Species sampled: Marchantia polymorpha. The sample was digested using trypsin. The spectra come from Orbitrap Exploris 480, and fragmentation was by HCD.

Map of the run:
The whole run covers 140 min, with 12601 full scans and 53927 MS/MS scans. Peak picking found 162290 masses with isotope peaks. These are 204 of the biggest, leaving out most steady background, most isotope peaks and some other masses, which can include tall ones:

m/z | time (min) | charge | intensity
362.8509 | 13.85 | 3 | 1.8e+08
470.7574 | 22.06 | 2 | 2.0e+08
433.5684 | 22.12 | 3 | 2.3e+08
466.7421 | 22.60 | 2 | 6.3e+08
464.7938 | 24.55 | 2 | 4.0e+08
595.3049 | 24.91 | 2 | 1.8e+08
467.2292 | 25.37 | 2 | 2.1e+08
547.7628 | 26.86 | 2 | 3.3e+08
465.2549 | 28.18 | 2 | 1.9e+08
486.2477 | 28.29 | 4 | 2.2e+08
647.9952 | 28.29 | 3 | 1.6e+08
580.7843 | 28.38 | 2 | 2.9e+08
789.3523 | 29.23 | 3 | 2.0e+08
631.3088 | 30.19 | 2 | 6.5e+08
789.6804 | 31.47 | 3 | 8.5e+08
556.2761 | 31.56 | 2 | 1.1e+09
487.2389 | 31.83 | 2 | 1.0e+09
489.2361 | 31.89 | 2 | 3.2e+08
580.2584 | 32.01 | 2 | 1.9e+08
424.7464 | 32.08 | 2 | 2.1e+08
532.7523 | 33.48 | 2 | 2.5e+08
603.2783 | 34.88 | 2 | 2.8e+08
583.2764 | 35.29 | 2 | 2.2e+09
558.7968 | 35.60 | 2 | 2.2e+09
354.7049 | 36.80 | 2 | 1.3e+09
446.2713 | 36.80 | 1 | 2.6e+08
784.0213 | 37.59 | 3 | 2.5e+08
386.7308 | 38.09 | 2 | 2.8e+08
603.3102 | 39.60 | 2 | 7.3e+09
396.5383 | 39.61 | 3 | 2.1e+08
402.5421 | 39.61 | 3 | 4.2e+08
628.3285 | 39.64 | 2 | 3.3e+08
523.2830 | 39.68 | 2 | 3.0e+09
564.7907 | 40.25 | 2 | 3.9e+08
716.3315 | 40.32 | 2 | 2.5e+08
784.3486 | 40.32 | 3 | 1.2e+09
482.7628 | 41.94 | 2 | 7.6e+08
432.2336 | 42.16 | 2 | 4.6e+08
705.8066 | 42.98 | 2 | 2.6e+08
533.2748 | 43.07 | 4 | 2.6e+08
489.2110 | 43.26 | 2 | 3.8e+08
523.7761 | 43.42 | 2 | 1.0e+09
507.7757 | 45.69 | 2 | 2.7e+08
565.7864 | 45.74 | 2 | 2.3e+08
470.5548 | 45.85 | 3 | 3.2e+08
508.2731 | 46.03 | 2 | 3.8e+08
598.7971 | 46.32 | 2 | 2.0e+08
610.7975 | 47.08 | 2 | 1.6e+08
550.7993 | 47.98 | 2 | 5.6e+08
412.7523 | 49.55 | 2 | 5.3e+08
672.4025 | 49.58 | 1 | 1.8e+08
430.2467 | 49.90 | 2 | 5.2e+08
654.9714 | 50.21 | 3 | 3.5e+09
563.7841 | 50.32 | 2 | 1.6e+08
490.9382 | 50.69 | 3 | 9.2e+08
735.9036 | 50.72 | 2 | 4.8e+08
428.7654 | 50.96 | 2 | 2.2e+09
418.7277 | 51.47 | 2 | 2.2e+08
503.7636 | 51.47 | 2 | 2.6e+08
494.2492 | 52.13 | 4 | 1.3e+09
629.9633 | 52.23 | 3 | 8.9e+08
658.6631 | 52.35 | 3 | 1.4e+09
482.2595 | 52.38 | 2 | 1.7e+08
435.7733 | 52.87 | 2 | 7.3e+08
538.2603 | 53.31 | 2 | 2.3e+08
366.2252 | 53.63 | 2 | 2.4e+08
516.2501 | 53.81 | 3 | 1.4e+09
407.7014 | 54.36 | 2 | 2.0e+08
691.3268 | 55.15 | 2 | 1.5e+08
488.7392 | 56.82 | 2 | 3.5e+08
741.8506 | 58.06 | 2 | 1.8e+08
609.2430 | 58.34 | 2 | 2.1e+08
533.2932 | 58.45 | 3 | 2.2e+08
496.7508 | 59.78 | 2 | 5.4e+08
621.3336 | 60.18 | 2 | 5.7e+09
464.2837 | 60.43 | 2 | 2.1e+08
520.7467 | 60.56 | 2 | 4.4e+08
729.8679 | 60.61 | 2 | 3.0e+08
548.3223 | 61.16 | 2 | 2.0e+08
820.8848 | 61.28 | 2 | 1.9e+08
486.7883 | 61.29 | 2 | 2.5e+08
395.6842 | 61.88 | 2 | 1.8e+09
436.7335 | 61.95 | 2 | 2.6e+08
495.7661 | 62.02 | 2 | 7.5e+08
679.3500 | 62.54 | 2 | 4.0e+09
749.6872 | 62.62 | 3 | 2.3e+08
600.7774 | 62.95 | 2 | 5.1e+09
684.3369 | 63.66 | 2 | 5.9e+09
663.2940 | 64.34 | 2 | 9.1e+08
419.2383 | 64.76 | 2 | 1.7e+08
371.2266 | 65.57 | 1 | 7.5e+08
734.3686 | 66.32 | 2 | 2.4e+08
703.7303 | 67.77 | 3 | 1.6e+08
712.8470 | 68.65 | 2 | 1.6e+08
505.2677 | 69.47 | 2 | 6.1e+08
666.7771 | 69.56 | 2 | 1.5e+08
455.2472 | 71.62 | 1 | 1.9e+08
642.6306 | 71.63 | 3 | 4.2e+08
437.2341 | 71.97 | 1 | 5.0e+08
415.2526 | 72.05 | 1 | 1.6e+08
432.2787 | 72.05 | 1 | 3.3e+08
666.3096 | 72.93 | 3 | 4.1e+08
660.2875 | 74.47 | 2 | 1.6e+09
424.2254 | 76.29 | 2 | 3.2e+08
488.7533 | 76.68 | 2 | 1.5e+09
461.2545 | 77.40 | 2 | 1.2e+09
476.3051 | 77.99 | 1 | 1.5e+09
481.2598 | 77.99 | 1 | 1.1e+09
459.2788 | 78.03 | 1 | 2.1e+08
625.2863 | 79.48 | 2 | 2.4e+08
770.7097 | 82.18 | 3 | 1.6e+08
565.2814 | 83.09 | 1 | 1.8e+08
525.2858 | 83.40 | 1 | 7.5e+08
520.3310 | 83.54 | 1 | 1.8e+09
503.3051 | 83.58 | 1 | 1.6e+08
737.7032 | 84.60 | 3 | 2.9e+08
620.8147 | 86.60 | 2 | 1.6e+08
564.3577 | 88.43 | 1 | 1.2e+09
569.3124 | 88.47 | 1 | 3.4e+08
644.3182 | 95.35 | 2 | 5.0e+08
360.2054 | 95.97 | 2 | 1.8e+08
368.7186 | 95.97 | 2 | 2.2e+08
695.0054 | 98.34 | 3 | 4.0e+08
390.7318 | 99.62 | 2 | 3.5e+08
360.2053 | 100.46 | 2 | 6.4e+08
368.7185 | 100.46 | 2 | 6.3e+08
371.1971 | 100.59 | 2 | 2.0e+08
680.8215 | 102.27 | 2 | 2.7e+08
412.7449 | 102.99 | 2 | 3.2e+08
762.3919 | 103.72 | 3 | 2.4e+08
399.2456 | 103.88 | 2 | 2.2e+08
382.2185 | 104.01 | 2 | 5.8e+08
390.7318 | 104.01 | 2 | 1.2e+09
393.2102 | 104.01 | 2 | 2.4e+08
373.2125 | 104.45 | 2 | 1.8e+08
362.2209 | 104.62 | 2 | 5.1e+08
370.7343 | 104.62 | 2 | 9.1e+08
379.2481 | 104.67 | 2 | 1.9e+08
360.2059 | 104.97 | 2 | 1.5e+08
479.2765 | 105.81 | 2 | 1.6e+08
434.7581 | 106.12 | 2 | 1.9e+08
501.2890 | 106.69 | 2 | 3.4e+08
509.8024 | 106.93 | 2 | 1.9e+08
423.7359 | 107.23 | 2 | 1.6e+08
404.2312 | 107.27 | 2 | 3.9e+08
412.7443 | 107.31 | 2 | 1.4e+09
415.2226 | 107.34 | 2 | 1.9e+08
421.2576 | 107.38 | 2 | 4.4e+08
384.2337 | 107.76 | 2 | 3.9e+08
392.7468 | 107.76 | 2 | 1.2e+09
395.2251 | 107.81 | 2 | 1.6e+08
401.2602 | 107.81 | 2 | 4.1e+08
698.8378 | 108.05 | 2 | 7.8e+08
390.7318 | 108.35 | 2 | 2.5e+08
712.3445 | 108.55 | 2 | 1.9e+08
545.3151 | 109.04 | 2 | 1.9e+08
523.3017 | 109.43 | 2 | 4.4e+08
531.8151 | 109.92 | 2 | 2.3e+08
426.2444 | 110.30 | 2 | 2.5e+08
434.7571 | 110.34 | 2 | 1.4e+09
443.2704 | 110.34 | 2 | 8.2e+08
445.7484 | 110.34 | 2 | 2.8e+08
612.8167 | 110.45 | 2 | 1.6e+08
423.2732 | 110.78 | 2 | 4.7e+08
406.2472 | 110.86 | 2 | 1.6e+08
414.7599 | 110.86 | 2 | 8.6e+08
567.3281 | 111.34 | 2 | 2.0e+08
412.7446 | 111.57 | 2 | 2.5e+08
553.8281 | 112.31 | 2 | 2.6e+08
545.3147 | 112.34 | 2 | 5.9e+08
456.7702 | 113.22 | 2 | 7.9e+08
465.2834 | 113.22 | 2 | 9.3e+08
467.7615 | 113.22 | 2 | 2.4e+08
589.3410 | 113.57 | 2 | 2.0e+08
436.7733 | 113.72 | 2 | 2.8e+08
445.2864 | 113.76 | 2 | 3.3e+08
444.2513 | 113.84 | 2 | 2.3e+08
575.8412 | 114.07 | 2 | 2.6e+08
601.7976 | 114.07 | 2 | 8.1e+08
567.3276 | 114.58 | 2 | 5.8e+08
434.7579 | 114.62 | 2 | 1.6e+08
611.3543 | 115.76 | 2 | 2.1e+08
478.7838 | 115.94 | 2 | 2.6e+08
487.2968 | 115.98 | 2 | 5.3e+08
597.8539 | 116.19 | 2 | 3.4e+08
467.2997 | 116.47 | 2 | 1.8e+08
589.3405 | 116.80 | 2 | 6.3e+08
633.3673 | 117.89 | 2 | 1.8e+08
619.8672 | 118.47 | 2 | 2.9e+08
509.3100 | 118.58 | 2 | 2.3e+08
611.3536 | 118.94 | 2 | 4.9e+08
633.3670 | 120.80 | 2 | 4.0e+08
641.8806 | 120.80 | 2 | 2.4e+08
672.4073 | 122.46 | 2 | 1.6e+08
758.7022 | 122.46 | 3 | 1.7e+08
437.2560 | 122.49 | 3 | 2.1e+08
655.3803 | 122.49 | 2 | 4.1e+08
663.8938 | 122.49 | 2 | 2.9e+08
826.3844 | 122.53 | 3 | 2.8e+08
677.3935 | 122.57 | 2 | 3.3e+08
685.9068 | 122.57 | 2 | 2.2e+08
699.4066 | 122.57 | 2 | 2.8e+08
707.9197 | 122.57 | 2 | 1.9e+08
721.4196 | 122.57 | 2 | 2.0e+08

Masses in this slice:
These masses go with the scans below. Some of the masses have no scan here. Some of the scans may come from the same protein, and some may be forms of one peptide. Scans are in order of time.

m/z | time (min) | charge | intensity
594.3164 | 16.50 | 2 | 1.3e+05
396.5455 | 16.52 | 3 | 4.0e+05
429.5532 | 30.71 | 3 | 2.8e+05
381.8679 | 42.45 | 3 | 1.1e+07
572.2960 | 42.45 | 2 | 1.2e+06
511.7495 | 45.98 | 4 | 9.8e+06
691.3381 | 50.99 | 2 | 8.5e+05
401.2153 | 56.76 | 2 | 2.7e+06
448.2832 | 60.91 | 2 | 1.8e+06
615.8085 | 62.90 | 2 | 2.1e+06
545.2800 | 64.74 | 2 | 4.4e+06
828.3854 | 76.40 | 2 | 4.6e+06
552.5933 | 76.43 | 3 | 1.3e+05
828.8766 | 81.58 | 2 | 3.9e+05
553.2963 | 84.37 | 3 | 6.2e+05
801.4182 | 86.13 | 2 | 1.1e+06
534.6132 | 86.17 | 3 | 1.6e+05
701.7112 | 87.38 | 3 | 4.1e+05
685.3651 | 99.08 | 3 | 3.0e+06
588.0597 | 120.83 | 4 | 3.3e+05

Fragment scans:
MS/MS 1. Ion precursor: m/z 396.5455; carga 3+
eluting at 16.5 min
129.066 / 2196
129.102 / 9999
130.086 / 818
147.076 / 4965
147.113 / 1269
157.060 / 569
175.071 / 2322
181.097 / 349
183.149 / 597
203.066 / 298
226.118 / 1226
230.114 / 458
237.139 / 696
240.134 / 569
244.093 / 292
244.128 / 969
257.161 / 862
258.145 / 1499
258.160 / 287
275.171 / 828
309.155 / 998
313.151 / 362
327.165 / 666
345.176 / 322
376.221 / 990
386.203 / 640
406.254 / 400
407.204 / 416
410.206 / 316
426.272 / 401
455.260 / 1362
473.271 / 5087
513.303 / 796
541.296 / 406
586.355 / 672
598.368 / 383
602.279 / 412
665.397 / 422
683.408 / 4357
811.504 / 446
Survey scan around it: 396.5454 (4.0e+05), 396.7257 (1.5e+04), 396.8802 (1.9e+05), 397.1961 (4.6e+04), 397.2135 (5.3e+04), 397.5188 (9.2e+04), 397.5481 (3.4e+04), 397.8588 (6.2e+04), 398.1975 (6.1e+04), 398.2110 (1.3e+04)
Peptide call: SSSDKPLPTQK
Match confidence: 99%
Runners-up: none close
Source protein: SET domain-containing protein (AXG93_3932s1050, A0A176VJ79)
Assignments: 147.113 y1, 275.171 y2, 376.221 y3, 473.271 y4, 237.139 y4 2+, 586.355 y5, 683.408 y6, 811.504 y7, 406.254 y7 2+, 175.071 b2, 602.279 b6, 129.102 y1-H2O, 130.086 y1-NH3, 257.161 y2-H2O, 258.145 y2-NH3, 455.260 y4-H2O, 665.397 y6-H2O, 157.060 b2-H2O, 244.093 b3-H2O, 147.076 a2, 203.066 int(SD), 230.114 int(TQ), 244.128 int(DK), 309.155 int(PTQ-H2O), 327.165 int(PTQ)

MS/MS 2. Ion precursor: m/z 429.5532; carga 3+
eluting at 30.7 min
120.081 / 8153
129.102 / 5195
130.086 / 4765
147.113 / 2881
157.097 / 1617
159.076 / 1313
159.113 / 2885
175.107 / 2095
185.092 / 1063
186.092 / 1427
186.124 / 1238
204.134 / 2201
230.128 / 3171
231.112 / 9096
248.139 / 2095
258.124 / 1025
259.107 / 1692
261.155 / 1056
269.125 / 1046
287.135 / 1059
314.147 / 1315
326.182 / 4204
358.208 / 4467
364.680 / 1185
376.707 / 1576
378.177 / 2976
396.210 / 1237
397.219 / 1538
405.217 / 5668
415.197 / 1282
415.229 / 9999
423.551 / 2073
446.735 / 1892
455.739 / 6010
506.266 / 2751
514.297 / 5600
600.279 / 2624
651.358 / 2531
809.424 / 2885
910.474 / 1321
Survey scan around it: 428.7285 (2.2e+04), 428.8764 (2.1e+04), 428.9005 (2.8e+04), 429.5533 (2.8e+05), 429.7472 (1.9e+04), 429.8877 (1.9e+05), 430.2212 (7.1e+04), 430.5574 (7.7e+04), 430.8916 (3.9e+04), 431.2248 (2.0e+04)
Peptide call: QFTTGTHVGPGGK
Match confidence: 99%
Runners-up: none close
Source protein: Uncharacterized protein (AXG93_517s1380, A0A176VJN6)
Assignments: 147.113 y1, 204.134 y2, 261.155 y3, 358.208 y4, 415.229 y5, 514.297 y6, 651.358 y7, 326.182 y7 2+, 376.707 y8 2+, 809.424 y9, 405.217 y9 2+, 910.474 y10, 455.739 y10 2+, 506.266 y11 2+, 129.102 y1-H2O, 130.086 y1-NH3, 186.124 y2-H2O, 396.210 y9-H2O 2+, 446.735 y10-H2O 2+, 258.124 b2-H2O, 259.107 b2-NH3, 378.177 b7-H2O 2+, 248.139 a2, 423.551 p-H2O 3+, 157.097 int(VG), 159.076 int(TG), 269.125 int(GPGG), 120.081 immonium F

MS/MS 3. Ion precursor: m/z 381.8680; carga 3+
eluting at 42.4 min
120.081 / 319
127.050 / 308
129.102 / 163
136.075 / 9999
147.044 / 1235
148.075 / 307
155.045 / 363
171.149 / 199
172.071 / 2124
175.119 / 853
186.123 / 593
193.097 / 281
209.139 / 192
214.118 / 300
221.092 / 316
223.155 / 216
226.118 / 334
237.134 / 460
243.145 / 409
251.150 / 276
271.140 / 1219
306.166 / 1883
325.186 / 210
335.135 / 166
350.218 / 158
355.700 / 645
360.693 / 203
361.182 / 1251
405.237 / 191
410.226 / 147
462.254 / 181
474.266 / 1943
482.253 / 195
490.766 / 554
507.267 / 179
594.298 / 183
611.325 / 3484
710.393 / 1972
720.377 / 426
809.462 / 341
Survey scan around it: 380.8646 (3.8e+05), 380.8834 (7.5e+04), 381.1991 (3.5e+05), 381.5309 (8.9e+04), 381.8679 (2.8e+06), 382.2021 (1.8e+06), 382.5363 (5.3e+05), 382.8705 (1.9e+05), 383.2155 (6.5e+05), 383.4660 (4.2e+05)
Peptide call: YGNVVHLGER
Match confidence: 99%
Runners-up: none close
Source protein: Biotin carboxylase (AXG93_669s1170, A0A176W9Z8)
Assignments: 175.119 y1, 361.182 y3, 474.266 y4, 611.325 y5, 306.166 y5 2+, 710.393 y6, 355.700 y6 2+, 809.462 y7, 405.237 y7 2+, 462.254 y8 2+, 490.766 y9 2+, 221.092 b2, 335.135 b3, 594.298 y5-NH3, 482.253 y9-NH3 2+, 193.097 a2, 172.071 int(GN), 186.123 int(NV-CO), 209.139 int(VH-CO), 214.118 int(NV), 223.155 int(HL-CO), 237.134 int(VH), 251.150 int(HL), 271.140 int(GNV), 350.218 int(VHL), 136.075 immonium Y

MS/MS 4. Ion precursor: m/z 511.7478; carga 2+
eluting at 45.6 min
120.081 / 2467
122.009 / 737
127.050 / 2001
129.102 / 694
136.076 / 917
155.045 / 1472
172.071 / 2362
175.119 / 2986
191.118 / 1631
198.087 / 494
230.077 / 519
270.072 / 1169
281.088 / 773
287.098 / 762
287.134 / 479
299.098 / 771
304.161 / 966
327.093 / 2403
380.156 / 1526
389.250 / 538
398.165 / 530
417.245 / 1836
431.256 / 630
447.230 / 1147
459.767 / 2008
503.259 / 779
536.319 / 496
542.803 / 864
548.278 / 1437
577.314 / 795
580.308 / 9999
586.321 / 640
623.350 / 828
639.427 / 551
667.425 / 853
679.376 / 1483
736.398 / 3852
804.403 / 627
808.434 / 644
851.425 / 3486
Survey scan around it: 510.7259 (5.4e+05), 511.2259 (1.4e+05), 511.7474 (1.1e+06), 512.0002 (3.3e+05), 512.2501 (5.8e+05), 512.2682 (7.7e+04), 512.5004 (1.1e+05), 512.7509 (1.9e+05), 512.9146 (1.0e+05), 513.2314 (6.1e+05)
Peptide call: GNDGVYLER
Match confidence: 99%
Runners-up: none close
Source protein: Biotin carboxylase (AXG93_669s1170, A0A176W9Z8)
Assignments: 175.119 y1, 304.161 y2, 417.245 y3, 580.308 y4, 679.376 y5, 736.398 y6, 851.425 y7, 172.071 b2, 287.098 b3, 287.134 y2-NH3, 155.045 b2-NH3, 270.072 b3-NH3, 327.093 b4-NH3, 230.077 int(ND), 136.076 immonium Y

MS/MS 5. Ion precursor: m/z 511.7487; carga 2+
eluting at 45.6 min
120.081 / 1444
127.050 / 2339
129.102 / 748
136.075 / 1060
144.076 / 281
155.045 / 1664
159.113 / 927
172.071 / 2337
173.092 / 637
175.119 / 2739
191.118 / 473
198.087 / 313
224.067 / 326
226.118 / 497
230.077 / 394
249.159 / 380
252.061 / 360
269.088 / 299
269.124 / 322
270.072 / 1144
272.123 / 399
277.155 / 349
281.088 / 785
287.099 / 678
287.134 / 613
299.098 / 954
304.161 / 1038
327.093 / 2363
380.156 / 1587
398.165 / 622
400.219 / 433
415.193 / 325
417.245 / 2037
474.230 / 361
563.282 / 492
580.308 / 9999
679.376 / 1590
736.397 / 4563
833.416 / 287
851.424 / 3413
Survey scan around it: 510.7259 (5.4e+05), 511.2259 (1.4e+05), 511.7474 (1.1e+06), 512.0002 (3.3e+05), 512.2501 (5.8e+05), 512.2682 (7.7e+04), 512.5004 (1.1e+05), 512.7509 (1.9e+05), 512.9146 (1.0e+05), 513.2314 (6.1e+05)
Same precursor as scan 4 and at about the same time. The peaks in common include scan 4's b3, y1, y2, y3, y4, y5, y6 and y7.
Peptide call: GNDGVYLER
Match confidence: 99%
Runners-up: none close
Source protein: Biotin carboxylase (AXG93_669s1170, A0A176W9Z8)
Assignments: 175.119 y1, 304.161 y2, 417.245 y3, 580.308 y4, 679.376 y5, 736.397 y6, 851.424 y7, 172.071 b2, 287.099 b3, 287.134 y2-NH3, 400.219 y3-NH3, 563.282 y4-NH3, 833.416 y7-H2O, 474.230 y8-H2O 2+, 155.045 b2-NH3, 269.088 b3-H2O, 270.072 b3-NH3, 327.093 b4-NH3, 144.076 a2, 230.077 int(ND), 249.159 int(YL-CO), 272.123 int(DGV), 277.155 int(YL), 136.075 immonium Y

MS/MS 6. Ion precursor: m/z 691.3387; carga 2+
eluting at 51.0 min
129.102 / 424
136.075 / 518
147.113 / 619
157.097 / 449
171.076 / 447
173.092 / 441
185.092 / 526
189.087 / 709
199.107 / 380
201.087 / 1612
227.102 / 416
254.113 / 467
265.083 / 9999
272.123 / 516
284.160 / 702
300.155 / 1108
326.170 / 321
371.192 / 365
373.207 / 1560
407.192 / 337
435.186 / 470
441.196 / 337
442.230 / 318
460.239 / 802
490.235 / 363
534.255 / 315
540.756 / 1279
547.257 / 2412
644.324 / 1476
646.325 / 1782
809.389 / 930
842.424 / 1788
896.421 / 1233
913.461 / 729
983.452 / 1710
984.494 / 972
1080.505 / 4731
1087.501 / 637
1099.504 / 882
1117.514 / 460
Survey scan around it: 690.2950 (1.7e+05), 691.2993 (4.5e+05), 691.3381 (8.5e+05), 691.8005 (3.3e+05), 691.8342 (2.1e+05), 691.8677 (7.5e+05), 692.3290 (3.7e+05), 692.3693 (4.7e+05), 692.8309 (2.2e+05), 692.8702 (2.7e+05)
Peptide call: TSLPSSYVGSGGGGR
Match confidence: 99%
Runners-up: none close
Source protein: Uncharacterized protein (AXG93_517s1380, A0A176VJN6)
Assignments: 490.235 y6, 547.257 y7, 646.325 y8, 809.389 y9, 896.421 y10, 983.452 y11, 1080.505 y12, 540.756 y12 2+, 189.087 b2, 171.076 b2-H2O, 284.160 b3-H2O, 254.113 int(PSS-H2O), 272.123 int(PSS), 407.192 int(SYVG), 435.186 int(PSSY), 534.255 int(PSSYV), 136.075 immonium Y

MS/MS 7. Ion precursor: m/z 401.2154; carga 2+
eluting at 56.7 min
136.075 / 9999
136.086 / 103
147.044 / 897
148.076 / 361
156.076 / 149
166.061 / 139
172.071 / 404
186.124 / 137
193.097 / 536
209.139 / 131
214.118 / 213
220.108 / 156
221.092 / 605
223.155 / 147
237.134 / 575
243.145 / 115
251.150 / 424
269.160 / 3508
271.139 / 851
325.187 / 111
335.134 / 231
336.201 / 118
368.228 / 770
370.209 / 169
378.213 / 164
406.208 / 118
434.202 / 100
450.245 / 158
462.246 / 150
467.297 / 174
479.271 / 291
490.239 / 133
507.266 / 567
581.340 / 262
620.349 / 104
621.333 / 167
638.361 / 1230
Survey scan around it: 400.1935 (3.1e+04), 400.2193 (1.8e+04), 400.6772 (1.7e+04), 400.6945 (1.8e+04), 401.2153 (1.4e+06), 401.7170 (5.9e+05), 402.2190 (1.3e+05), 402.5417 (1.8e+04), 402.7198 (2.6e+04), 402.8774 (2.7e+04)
Relative to scan 3, the neutral mass is about 342.17 Da lighter. The peaks in common include scan 3's b2 and b3. Moved by the same mass: scan 3's y5 to 269.160 (y2 here), y6 to 368.228 (y3 here), y7 to 467.297 (y4 here).
Peptide call: YGNVVHL
Match confidence: 99%
Runners-up: none close
Source protein: Biotin carboxylase (AXG93_669s1170, A0A176W9Z8)
Assignments: 269.160 y2, 368.228 y3, 467.297 y4, 581.340 y5, 638.361 y6, 221.092 b2, 335.134 b3, 434.202 b4, 251.150 y2-H2O, 621.333 y6-NH3, 193.097 a2, 406.208 a4, 172.071 int(GN), 186.124 int(NV-CO), 209.139 int(VH-CO), 214.118 int(NV), 237.134 int(VH), 271.139 int(GNV), 336.201 int(VVH), 370.209 int(GNVV), 450.245 int(NVVH), 136.075 immonium Y

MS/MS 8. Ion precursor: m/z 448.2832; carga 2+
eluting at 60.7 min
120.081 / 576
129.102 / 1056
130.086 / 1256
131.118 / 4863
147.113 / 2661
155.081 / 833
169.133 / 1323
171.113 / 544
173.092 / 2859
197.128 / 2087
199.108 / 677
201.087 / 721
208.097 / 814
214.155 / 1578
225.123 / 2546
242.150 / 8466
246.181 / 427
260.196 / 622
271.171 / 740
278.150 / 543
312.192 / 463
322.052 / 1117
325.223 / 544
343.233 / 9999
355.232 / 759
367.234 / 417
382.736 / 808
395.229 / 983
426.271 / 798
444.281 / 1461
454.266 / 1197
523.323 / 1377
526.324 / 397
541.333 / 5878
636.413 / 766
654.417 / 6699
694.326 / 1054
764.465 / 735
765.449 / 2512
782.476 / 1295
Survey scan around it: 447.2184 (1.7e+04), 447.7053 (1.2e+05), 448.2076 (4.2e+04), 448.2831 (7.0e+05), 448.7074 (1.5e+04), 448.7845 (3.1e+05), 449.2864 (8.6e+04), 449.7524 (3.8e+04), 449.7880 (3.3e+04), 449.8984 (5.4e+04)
Peptide call: IQLPTPVK
Match confidence: 99%
Runners-up: none close
Source protein: Biotin carboxylase (AXG93_669s1170, A0A176W9Z8)
Assignments: 147.113 y1, 246.181 y2, 343.233 y3, 444.281 y4, 541.333 y5, 271.171 y5 2+, 654.417 y6, 782.476 y7, 242.150 b2, 355.232 b3, 129.102 y1-H2O, 130.086 y1-NH3, 325.223 y3-H2O, 426.271 y4-H2O, 523.323 y5-H2O, 636.413 y6-H2O, 764.465 y7-H2O, 765.449 y7-NH3, 382.736 y7-H2O 2+, 225.123 b2-NH3, 214.155 a2, 169.133 int(PV-CO), 171.113 int(PT-CO), 197.128 int(PV), 199.108 int(PT), 312.192 int(LPT), 395.229 int(PTPV)

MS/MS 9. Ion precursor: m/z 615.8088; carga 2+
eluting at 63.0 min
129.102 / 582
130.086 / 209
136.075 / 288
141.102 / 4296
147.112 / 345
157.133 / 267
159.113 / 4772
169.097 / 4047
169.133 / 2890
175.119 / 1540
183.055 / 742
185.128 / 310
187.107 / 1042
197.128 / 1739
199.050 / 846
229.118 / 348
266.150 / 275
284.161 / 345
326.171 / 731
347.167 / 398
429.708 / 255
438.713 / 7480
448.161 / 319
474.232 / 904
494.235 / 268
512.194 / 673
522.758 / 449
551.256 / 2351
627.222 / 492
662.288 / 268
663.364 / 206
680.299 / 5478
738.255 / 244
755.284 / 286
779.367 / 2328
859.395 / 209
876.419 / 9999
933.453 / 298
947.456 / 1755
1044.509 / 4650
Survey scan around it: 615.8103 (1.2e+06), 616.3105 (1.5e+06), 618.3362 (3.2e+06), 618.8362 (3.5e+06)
Peptide call: SVPAPVEGFGDR
Match confidence: 99%
Runners-up: none close
Source protein: Uncharacterized protein (AXG93_517s1380, A0A176VJN6)
Assignments: 175.119 y1, 347.167 y3, 494.235 y4, 551.256 y5, 680.299 y6, 779.367 y7, 876.419 y8, 438.713 y8 2+, 947.456 y9, 474.232 y9 2+, 1044.509 y10, 522.758 y10 2+, 187.107 b2, 284.161 b3, 662.288 y6-H2O, 859.395 y8-NH3, 429.708 y8-H2O 2+, 169.097 b2-H2O, 266.150 b3-H2O, 159.113 a2, 169.133 int(VP-CO), 197.128 int(VP), 229.118 int(VE), 326.171 int(PVE)

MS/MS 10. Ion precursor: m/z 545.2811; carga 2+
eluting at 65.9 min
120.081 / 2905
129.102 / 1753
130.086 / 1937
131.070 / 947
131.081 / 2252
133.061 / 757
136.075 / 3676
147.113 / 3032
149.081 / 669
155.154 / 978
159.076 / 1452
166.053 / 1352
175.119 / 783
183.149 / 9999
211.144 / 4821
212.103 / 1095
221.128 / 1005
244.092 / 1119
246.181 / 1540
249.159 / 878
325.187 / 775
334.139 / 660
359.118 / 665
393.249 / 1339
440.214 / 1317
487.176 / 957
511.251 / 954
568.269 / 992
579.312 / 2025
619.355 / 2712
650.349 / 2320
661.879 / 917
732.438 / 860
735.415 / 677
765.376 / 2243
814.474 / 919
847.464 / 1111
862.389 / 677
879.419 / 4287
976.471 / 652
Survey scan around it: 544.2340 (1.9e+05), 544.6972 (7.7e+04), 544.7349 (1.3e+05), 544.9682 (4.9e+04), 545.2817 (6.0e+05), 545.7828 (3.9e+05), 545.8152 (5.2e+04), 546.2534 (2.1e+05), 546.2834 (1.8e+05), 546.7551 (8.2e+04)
Peptide call: (+26)-LANDAGEFVK
Match confidence: 65%
Runners-up: none close
Source protein: Biotin carboxylase (AXG93_669s1170, A0A176W9Z8), if the peptide is right
Assignments: 147.113 y1, 246.181 y2, 393.249 y3, 579.312 y5, 650.349 y6, 765.376 y7, 879.419 y8, 211.144 b2, 325.187 b3, 440.214 b4, 511.251 b5, 568.269 b6, 129.102 y1-H2O, 130.086 y1-NH3, 862.389 y8-NH3, 183.149 a2, 244.092 int(DAG), 334.139 int(GEF), 120.081 immonium F

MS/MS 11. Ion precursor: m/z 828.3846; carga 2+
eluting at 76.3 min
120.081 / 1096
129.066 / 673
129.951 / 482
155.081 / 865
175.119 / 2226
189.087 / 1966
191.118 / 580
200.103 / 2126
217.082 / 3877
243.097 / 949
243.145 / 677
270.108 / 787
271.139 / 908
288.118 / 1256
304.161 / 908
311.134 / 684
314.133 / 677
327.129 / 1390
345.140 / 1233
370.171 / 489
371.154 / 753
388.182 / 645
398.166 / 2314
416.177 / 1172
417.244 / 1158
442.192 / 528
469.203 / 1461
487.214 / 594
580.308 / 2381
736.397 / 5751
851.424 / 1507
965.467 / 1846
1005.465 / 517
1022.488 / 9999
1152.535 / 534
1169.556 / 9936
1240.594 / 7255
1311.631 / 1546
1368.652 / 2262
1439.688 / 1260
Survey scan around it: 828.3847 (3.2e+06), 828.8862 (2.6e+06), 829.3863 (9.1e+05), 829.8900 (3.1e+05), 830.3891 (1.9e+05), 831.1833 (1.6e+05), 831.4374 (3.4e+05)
Against scan 5, this peptide measures about 633.27 Da heavier. The peaks in common include that scan's y1, y2, y3, y4, y6 and y7.
Peptide call: SEAGAAFGNDGVYLER
Match confidence: 99%
Runners-up: none close
Source protein: Biotin carboxylase (AXG93_669s1170, A0A176W9Z8)
Assignments: 175.119 y1, 304.161 y2, 417.244 y3, 580.308 y4, 736.397 y6, 851.424 y7, 965.467 y8, 1022.488 y9, 1169.556 y10, 1240.594 y11, 1311.631 y12, 1368.652 y13, 1439.688 y14, 217.082 b2, 288.118 b3, 345.140 b4, 416.177 b5, 487.214 b6, 1005.465 y9-NH3, 1152.535 y10-NH3, 270.108 b3-H2O, 327.129 b4-H2O, 398.166 b5-H2O, 469.203 b6-H2O, 189.087 a2, 388.182 a5, 129.066 int(AG), 200.103 int(AGA), 271.139 int(AGAA), 120.081 immonium F

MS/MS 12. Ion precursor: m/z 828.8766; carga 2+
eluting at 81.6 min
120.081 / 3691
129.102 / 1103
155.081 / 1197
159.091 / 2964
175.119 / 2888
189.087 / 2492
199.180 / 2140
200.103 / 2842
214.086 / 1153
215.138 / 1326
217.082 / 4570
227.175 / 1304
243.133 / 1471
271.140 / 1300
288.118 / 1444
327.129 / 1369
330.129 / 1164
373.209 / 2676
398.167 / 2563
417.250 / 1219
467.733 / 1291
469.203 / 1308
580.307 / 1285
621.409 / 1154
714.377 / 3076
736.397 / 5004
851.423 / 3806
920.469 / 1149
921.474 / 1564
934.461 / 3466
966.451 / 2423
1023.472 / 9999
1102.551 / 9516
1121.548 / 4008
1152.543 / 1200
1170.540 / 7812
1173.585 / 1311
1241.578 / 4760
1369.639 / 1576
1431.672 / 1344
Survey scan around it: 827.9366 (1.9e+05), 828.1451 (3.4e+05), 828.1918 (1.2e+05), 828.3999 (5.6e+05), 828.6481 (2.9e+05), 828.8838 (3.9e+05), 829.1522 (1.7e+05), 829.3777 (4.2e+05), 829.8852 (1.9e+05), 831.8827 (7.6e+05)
Against scan 11, the neutral mass is about 0.98 Da heavier. Shared peaks include scan 11's b2, b3, y1, y3, y4, y6 and y7. Shifted by that mass: scan 11's y8 to 966.451, y9 to 1023.472, y10 to 1170.540, y11 to 1241.578, y13 to 1369.639.
Peptide call: SEAGAAFGN(deam)DGVYLER
Match confidence: 99%
Runners-up: none close
Source protein: Biotin carboxylase (AXG93_669s1170, A0A176W9Z8)
Assignments: 175.119 y1, 417.250 y3, 580.307 y4, 736.397 y6, 851.423 y7, 966.451 y8, 1023.472 y9, 1170.540 y10, 1241.578 y11, 1369.639 y13, 217.082 b2, 288.118 b3, 327.129 b4-H2O, 398.167 b5-H2O, 469.203 b6-H2O, 189.087 a2, 200.103 int(AGA), 215.138 int(LE-CO), 243.133 int(LE), 271.140 int(AGAA), 120.081 immonium F

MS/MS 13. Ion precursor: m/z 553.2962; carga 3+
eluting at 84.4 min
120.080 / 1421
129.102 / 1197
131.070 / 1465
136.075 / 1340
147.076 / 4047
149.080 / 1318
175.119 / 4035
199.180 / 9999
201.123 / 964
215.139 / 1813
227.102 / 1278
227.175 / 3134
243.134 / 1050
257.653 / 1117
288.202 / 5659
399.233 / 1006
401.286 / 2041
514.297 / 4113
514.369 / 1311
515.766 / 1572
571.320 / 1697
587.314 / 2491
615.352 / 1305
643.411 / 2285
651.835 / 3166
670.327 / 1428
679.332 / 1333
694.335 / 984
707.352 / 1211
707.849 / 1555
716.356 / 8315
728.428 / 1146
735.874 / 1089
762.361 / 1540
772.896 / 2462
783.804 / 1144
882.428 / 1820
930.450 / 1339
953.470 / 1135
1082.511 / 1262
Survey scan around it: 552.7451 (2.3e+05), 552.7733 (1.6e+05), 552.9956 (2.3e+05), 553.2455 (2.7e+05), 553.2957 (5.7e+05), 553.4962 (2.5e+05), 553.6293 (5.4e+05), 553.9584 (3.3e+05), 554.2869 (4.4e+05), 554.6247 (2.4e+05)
Peptide call: LLEEAPSPALTPELR and a sodium ion in place of a proton (+21.982 Da), position not fixed by the fragments
Match confidence: 90%
Runners-up: none close
Source protein: Biotin carboxylase (AXG93_669s1170, A0A176W9Z8)
Assignments: 175.119 y1, 288.202 y2, 514.297 y4, 257.653 y4 2+, 728.428 y6, 651.835 y12 2+, 716.356 y13 2+, 772.896 y14 2+, 227.175 b2, 762.361 b7, 930.450 b9, 399.233 y3-H2O, 707.352 y13-H2O 2+, 707.849 y13-NH3 2+, 199.180 a2, 215.139 int(LT), 227.102 int(PE), 243.134 int(LE)

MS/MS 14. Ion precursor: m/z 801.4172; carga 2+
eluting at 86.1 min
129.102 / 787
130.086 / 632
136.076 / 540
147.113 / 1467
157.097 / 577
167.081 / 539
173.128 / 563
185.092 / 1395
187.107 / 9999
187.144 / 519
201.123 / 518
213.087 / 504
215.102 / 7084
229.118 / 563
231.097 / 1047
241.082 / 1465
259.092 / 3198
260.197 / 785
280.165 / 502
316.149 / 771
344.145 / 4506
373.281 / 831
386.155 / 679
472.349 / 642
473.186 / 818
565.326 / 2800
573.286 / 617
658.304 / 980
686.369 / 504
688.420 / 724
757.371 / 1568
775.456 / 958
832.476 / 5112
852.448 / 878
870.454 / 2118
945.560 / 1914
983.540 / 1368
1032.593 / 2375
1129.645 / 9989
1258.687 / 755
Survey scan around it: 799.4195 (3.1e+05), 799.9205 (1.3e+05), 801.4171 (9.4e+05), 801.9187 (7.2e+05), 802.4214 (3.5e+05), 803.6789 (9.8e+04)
Peptide call: DVEEPSLGSSEVLIK
Match confidence: 99%
Runners-up: none close
Source protein: Enoyl reductase (ER) domain-containing protein (AXG93_620s1240, A0A176VRH3)
Assignments: 147.113 y1, 260.197 y2, 373.281 y3, 472.349 y4, 688.420 y6, 775.456 y7, 832.476 y8, 945.560 y9, 1032.593 y10, 1129.645 y11, 565.326 y11 2+, 1258.687 y12, 215.102 b2, 344.145 b3, 473.186 b4, 129.102 y1-H2O, 130.086 y1-NH3, 187.107 a2, 316.149 a3, 157.097 int(PS-CO), 167.081 int(PS-H2O), 173.128 int(SL-CO), 185.092 int(PS), 201.123 int(SL), 229.118 int(VE), 231.097 int(EE-CO), 241.082 int(EE-H2O), 259.092 int(EE)

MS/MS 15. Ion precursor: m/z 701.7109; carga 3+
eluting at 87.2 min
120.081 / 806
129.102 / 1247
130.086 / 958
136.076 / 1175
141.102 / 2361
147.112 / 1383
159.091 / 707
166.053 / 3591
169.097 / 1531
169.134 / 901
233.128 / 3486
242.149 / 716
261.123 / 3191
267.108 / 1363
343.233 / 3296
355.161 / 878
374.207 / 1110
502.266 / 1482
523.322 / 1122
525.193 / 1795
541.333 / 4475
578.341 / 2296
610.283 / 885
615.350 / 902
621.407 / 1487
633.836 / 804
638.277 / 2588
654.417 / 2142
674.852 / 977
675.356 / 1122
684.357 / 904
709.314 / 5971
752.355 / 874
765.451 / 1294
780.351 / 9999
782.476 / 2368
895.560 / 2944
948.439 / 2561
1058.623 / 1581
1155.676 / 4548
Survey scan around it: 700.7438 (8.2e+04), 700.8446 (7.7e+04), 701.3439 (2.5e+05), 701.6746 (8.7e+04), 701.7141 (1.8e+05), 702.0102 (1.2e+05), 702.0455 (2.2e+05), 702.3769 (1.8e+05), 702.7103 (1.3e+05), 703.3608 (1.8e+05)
Against scan 8, the neutral mass is about 1207.56 Da heavier. Shared peaks include scan 8's y1, y3, y5, y6 and y7.
Peptide call: HEEELAAPAPYIQLPTPVK
Match confidence: 99%
Runners-up: none close
Source protein: Biotin carboxylase (AXG93_669s1170, A0A176W9Z8)
Assignments: 147.112 y1, 343.233 y3, 541.333 y5, 654.417 y6, 782.476 y7, 895.560 y8, 1058.623 y9, 1155.676 y10, 578.341 y10 2+, 267.108 b2, 525.193 b4, 638.277 b5, 709.314 b6, 355.161 b6 2+, 780.351 b7, 948.439 b9, 129.102 y1-H2O, 130.086 y1-NH3, 523.322 y5-H2O, 765.451 y7-NH3, 610.283 a5, 752.355 a7, 141.102 int(AP-CO), 169.097 int(AP), 233.128 int(PY-CO), 242.149 int(IQ), 261.123 int(PY), 374.207 int(PYI), 502.266 int(PYIQ), 615.350 int(PYIQL), 136.076 immonium Y

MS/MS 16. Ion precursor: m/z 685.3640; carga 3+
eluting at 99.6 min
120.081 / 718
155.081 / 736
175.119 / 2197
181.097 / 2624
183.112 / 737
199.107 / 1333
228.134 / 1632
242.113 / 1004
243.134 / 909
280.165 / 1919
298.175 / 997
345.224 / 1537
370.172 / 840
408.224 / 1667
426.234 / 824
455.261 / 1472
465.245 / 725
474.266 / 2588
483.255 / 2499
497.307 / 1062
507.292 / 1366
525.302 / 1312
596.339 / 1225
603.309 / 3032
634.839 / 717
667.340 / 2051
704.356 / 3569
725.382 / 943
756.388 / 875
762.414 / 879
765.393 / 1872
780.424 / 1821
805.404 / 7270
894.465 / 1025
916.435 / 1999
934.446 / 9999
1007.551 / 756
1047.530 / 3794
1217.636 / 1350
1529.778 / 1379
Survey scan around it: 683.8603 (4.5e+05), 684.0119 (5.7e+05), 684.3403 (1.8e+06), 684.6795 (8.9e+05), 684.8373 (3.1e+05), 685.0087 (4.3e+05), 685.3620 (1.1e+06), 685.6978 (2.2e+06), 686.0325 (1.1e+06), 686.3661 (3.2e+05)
Peptide call: AGVPTVPGSAGLIETTEEAVR
Match confidence: 99%
Runners-up: none close
Source protein: Biotin carboxylase (AXG93_669s1170, A0A176W9Z8)
Assignments: 175.119 y1, 345.224 y3, 474.266 y4, 603.309 y5, 704.356 y6, 805.404 y7, 934.446 y8, 1047.530 y9, 1217.636 y11, 1529.778 y15, 765.393 y15 2+, 228.134 b3, 426.234 b5, 525.302 b6, 894.465 b11, 1007.551 b12, 916.435 y8-H2O, 756.388 y15-H2O 2+, 408.224 b5-H2O, 507.292 b6-H2O, 497.307 a6, 155.081 int(PG), 181.097 int(PT-H2O), 199.107 int(PT), 242.113 int(PGS), 243.134 int(IE), 280.165 int(VPT-H2O), 298.175 int(VPT), 370.172 int(PGSAG), 483.255 int(PGSAGL)

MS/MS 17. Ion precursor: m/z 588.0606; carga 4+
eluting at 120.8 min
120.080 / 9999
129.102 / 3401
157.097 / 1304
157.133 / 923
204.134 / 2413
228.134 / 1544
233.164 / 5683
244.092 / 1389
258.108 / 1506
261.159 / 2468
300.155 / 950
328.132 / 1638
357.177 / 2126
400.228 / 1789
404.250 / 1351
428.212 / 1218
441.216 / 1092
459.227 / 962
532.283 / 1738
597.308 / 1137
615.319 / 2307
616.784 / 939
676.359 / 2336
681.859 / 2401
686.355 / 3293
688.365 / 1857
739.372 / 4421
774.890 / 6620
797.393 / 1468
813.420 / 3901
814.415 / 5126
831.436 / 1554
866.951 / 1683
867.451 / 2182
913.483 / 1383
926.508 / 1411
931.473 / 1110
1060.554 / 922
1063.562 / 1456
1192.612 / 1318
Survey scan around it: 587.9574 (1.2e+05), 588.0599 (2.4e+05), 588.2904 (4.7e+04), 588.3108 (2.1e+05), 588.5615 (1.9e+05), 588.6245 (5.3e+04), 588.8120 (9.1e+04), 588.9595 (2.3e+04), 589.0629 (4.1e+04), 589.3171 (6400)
Peptide call: LFAGVEAIADAVEHLHSGQSLGK
Match confidence: 99%
Runners-up: none close
Source protein: Enoyl reductase (ER) domain-containing protein (AXG93_4875s1150, A0A176WQ20)
Assignments: 204.134 y2, 404.250 y4, 676.359 y7, 813.420 y8, 926.508 y9, 1063.562 y10, 532.283 y10 2+, 1192.612 y11, 681.859 y13 2+, 739.372 y14 2+, 774.890 y15 2+, 831.436 y16 2+, 866.951 y17 2+, 931.473 y18 2+, 261.159 b2, 688.365 b7, 129.102 y1-H2O, 233.164 a2, 157.097 int(GV), 228.134 int(AGV), 258.108 int(ADA), 300.155 int(VEA), 357.177 int(AGVE), 120.080 immonium F, 867.451 y17 2+ isotope

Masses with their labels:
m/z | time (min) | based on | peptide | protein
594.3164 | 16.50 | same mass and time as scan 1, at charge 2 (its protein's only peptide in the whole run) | SSSDKPLPTQK | SET domain-containing protein (A0A176VJ79) (rests on one peptide)
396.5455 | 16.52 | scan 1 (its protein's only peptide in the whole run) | SSSDKPLPTQK | SET domain-containing protein (A0A176VJ79) (rests on one peptide)
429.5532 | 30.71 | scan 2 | QFTTGTHVGPGGK | Uncharacterized protein (A0A176VJN6)
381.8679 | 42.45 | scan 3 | YGNVVHLGER | Biotin carboxylase (A0A176W9Z8)
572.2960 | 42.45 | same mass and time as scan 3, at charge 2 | YGNVVHLGER | Biotin carboxylase (A0A176W9Z8)
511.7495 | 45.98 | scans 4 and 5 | GNDGVYLER | Biotin carboxylase (A0A176W9Z8)
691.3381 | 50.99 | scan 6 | TSLPSSYVGSGGGGR | Uncharacterized protein (A0A176VJN6)
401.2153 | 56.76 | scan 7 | YGNVVHL | Biotin carboxylase (A0A176W9Z8)
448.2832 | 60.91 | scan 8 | IQLPTPVK | Biotin carboxylase (A0A176W9Z8)
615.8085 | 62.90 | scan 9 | SVPAPVEGFGDR | Uncharacterized protein (A0A176VJN6)
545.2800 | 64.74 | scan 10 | (+26)-LANDAGEFVK (uncertain) | Biotin carboxylase (A0A176W9Z8), if the peptide is right
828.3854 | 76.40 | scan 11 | SEAGAAFGNDGVYLER | Biotin carboxylase (A0A176W9Z8)
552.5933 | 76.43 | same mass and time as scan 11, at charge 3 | SEAGAAFGNDGVYLER | Biotin carboxylase (A0A176W9Z8)
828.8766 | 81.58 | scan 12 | SEAGAAFGN(deam)DGVYLER | Biotin carboxylase (A0A176W9Z8)
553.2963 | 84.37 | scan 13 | LLEEAPSPALTPELR, carrying a sodium ion in place of a proton (+21.982 Da) at an undetermined site | Biotin carboxylase (A0A176W9Z8)
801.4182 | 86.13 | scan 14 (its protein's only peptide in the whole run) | DVEEPSLGSSEVLIK | Enoyl reductase (ER) domain-containing protein (A0A176VRH3) (rests on one peptide)
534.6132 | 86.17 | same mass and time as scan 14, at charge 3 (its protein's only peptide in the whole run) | DVEEPSLGSSEVLIK | Enoyl reductase (ER) domain-containing protein (A0A176VRH3) (rests on one peptide)
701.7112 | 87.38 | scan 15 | HEEELAAPAPYIQLPTPVK | Biotin carboxylase (A0A176W9Z8)
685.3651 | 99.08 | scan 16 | AGVPTVPGSAGLIETTEEAVR | Biotin carboxylase (A0A176W9Z8)
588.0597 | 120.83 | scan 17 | LFAGVEAIADAVEHLHSGQSLGK | Enoyl reductase (ER) domain-containing protein (A0A176WQ20)

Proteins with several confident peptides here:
- Scans 2, 6 and 9: 3 peptides of Uncharacterized protein (AXG93_517s1380, A0A176VJN6). These scans cover residues 56-68, 178-192 and 229-240 of its 508 residues.
- Scans 3, 4, 5, 7, 8, 11, 12, 13, 15 and 16: 8 peptides of Biotin carboxylase (AXG93_669s1170, A0A176W9Z8). These scans cover residues 223-243, 283-298, 315-324, 335-349 and 542-560 of its 567 residues. Scan 10 may belong here too.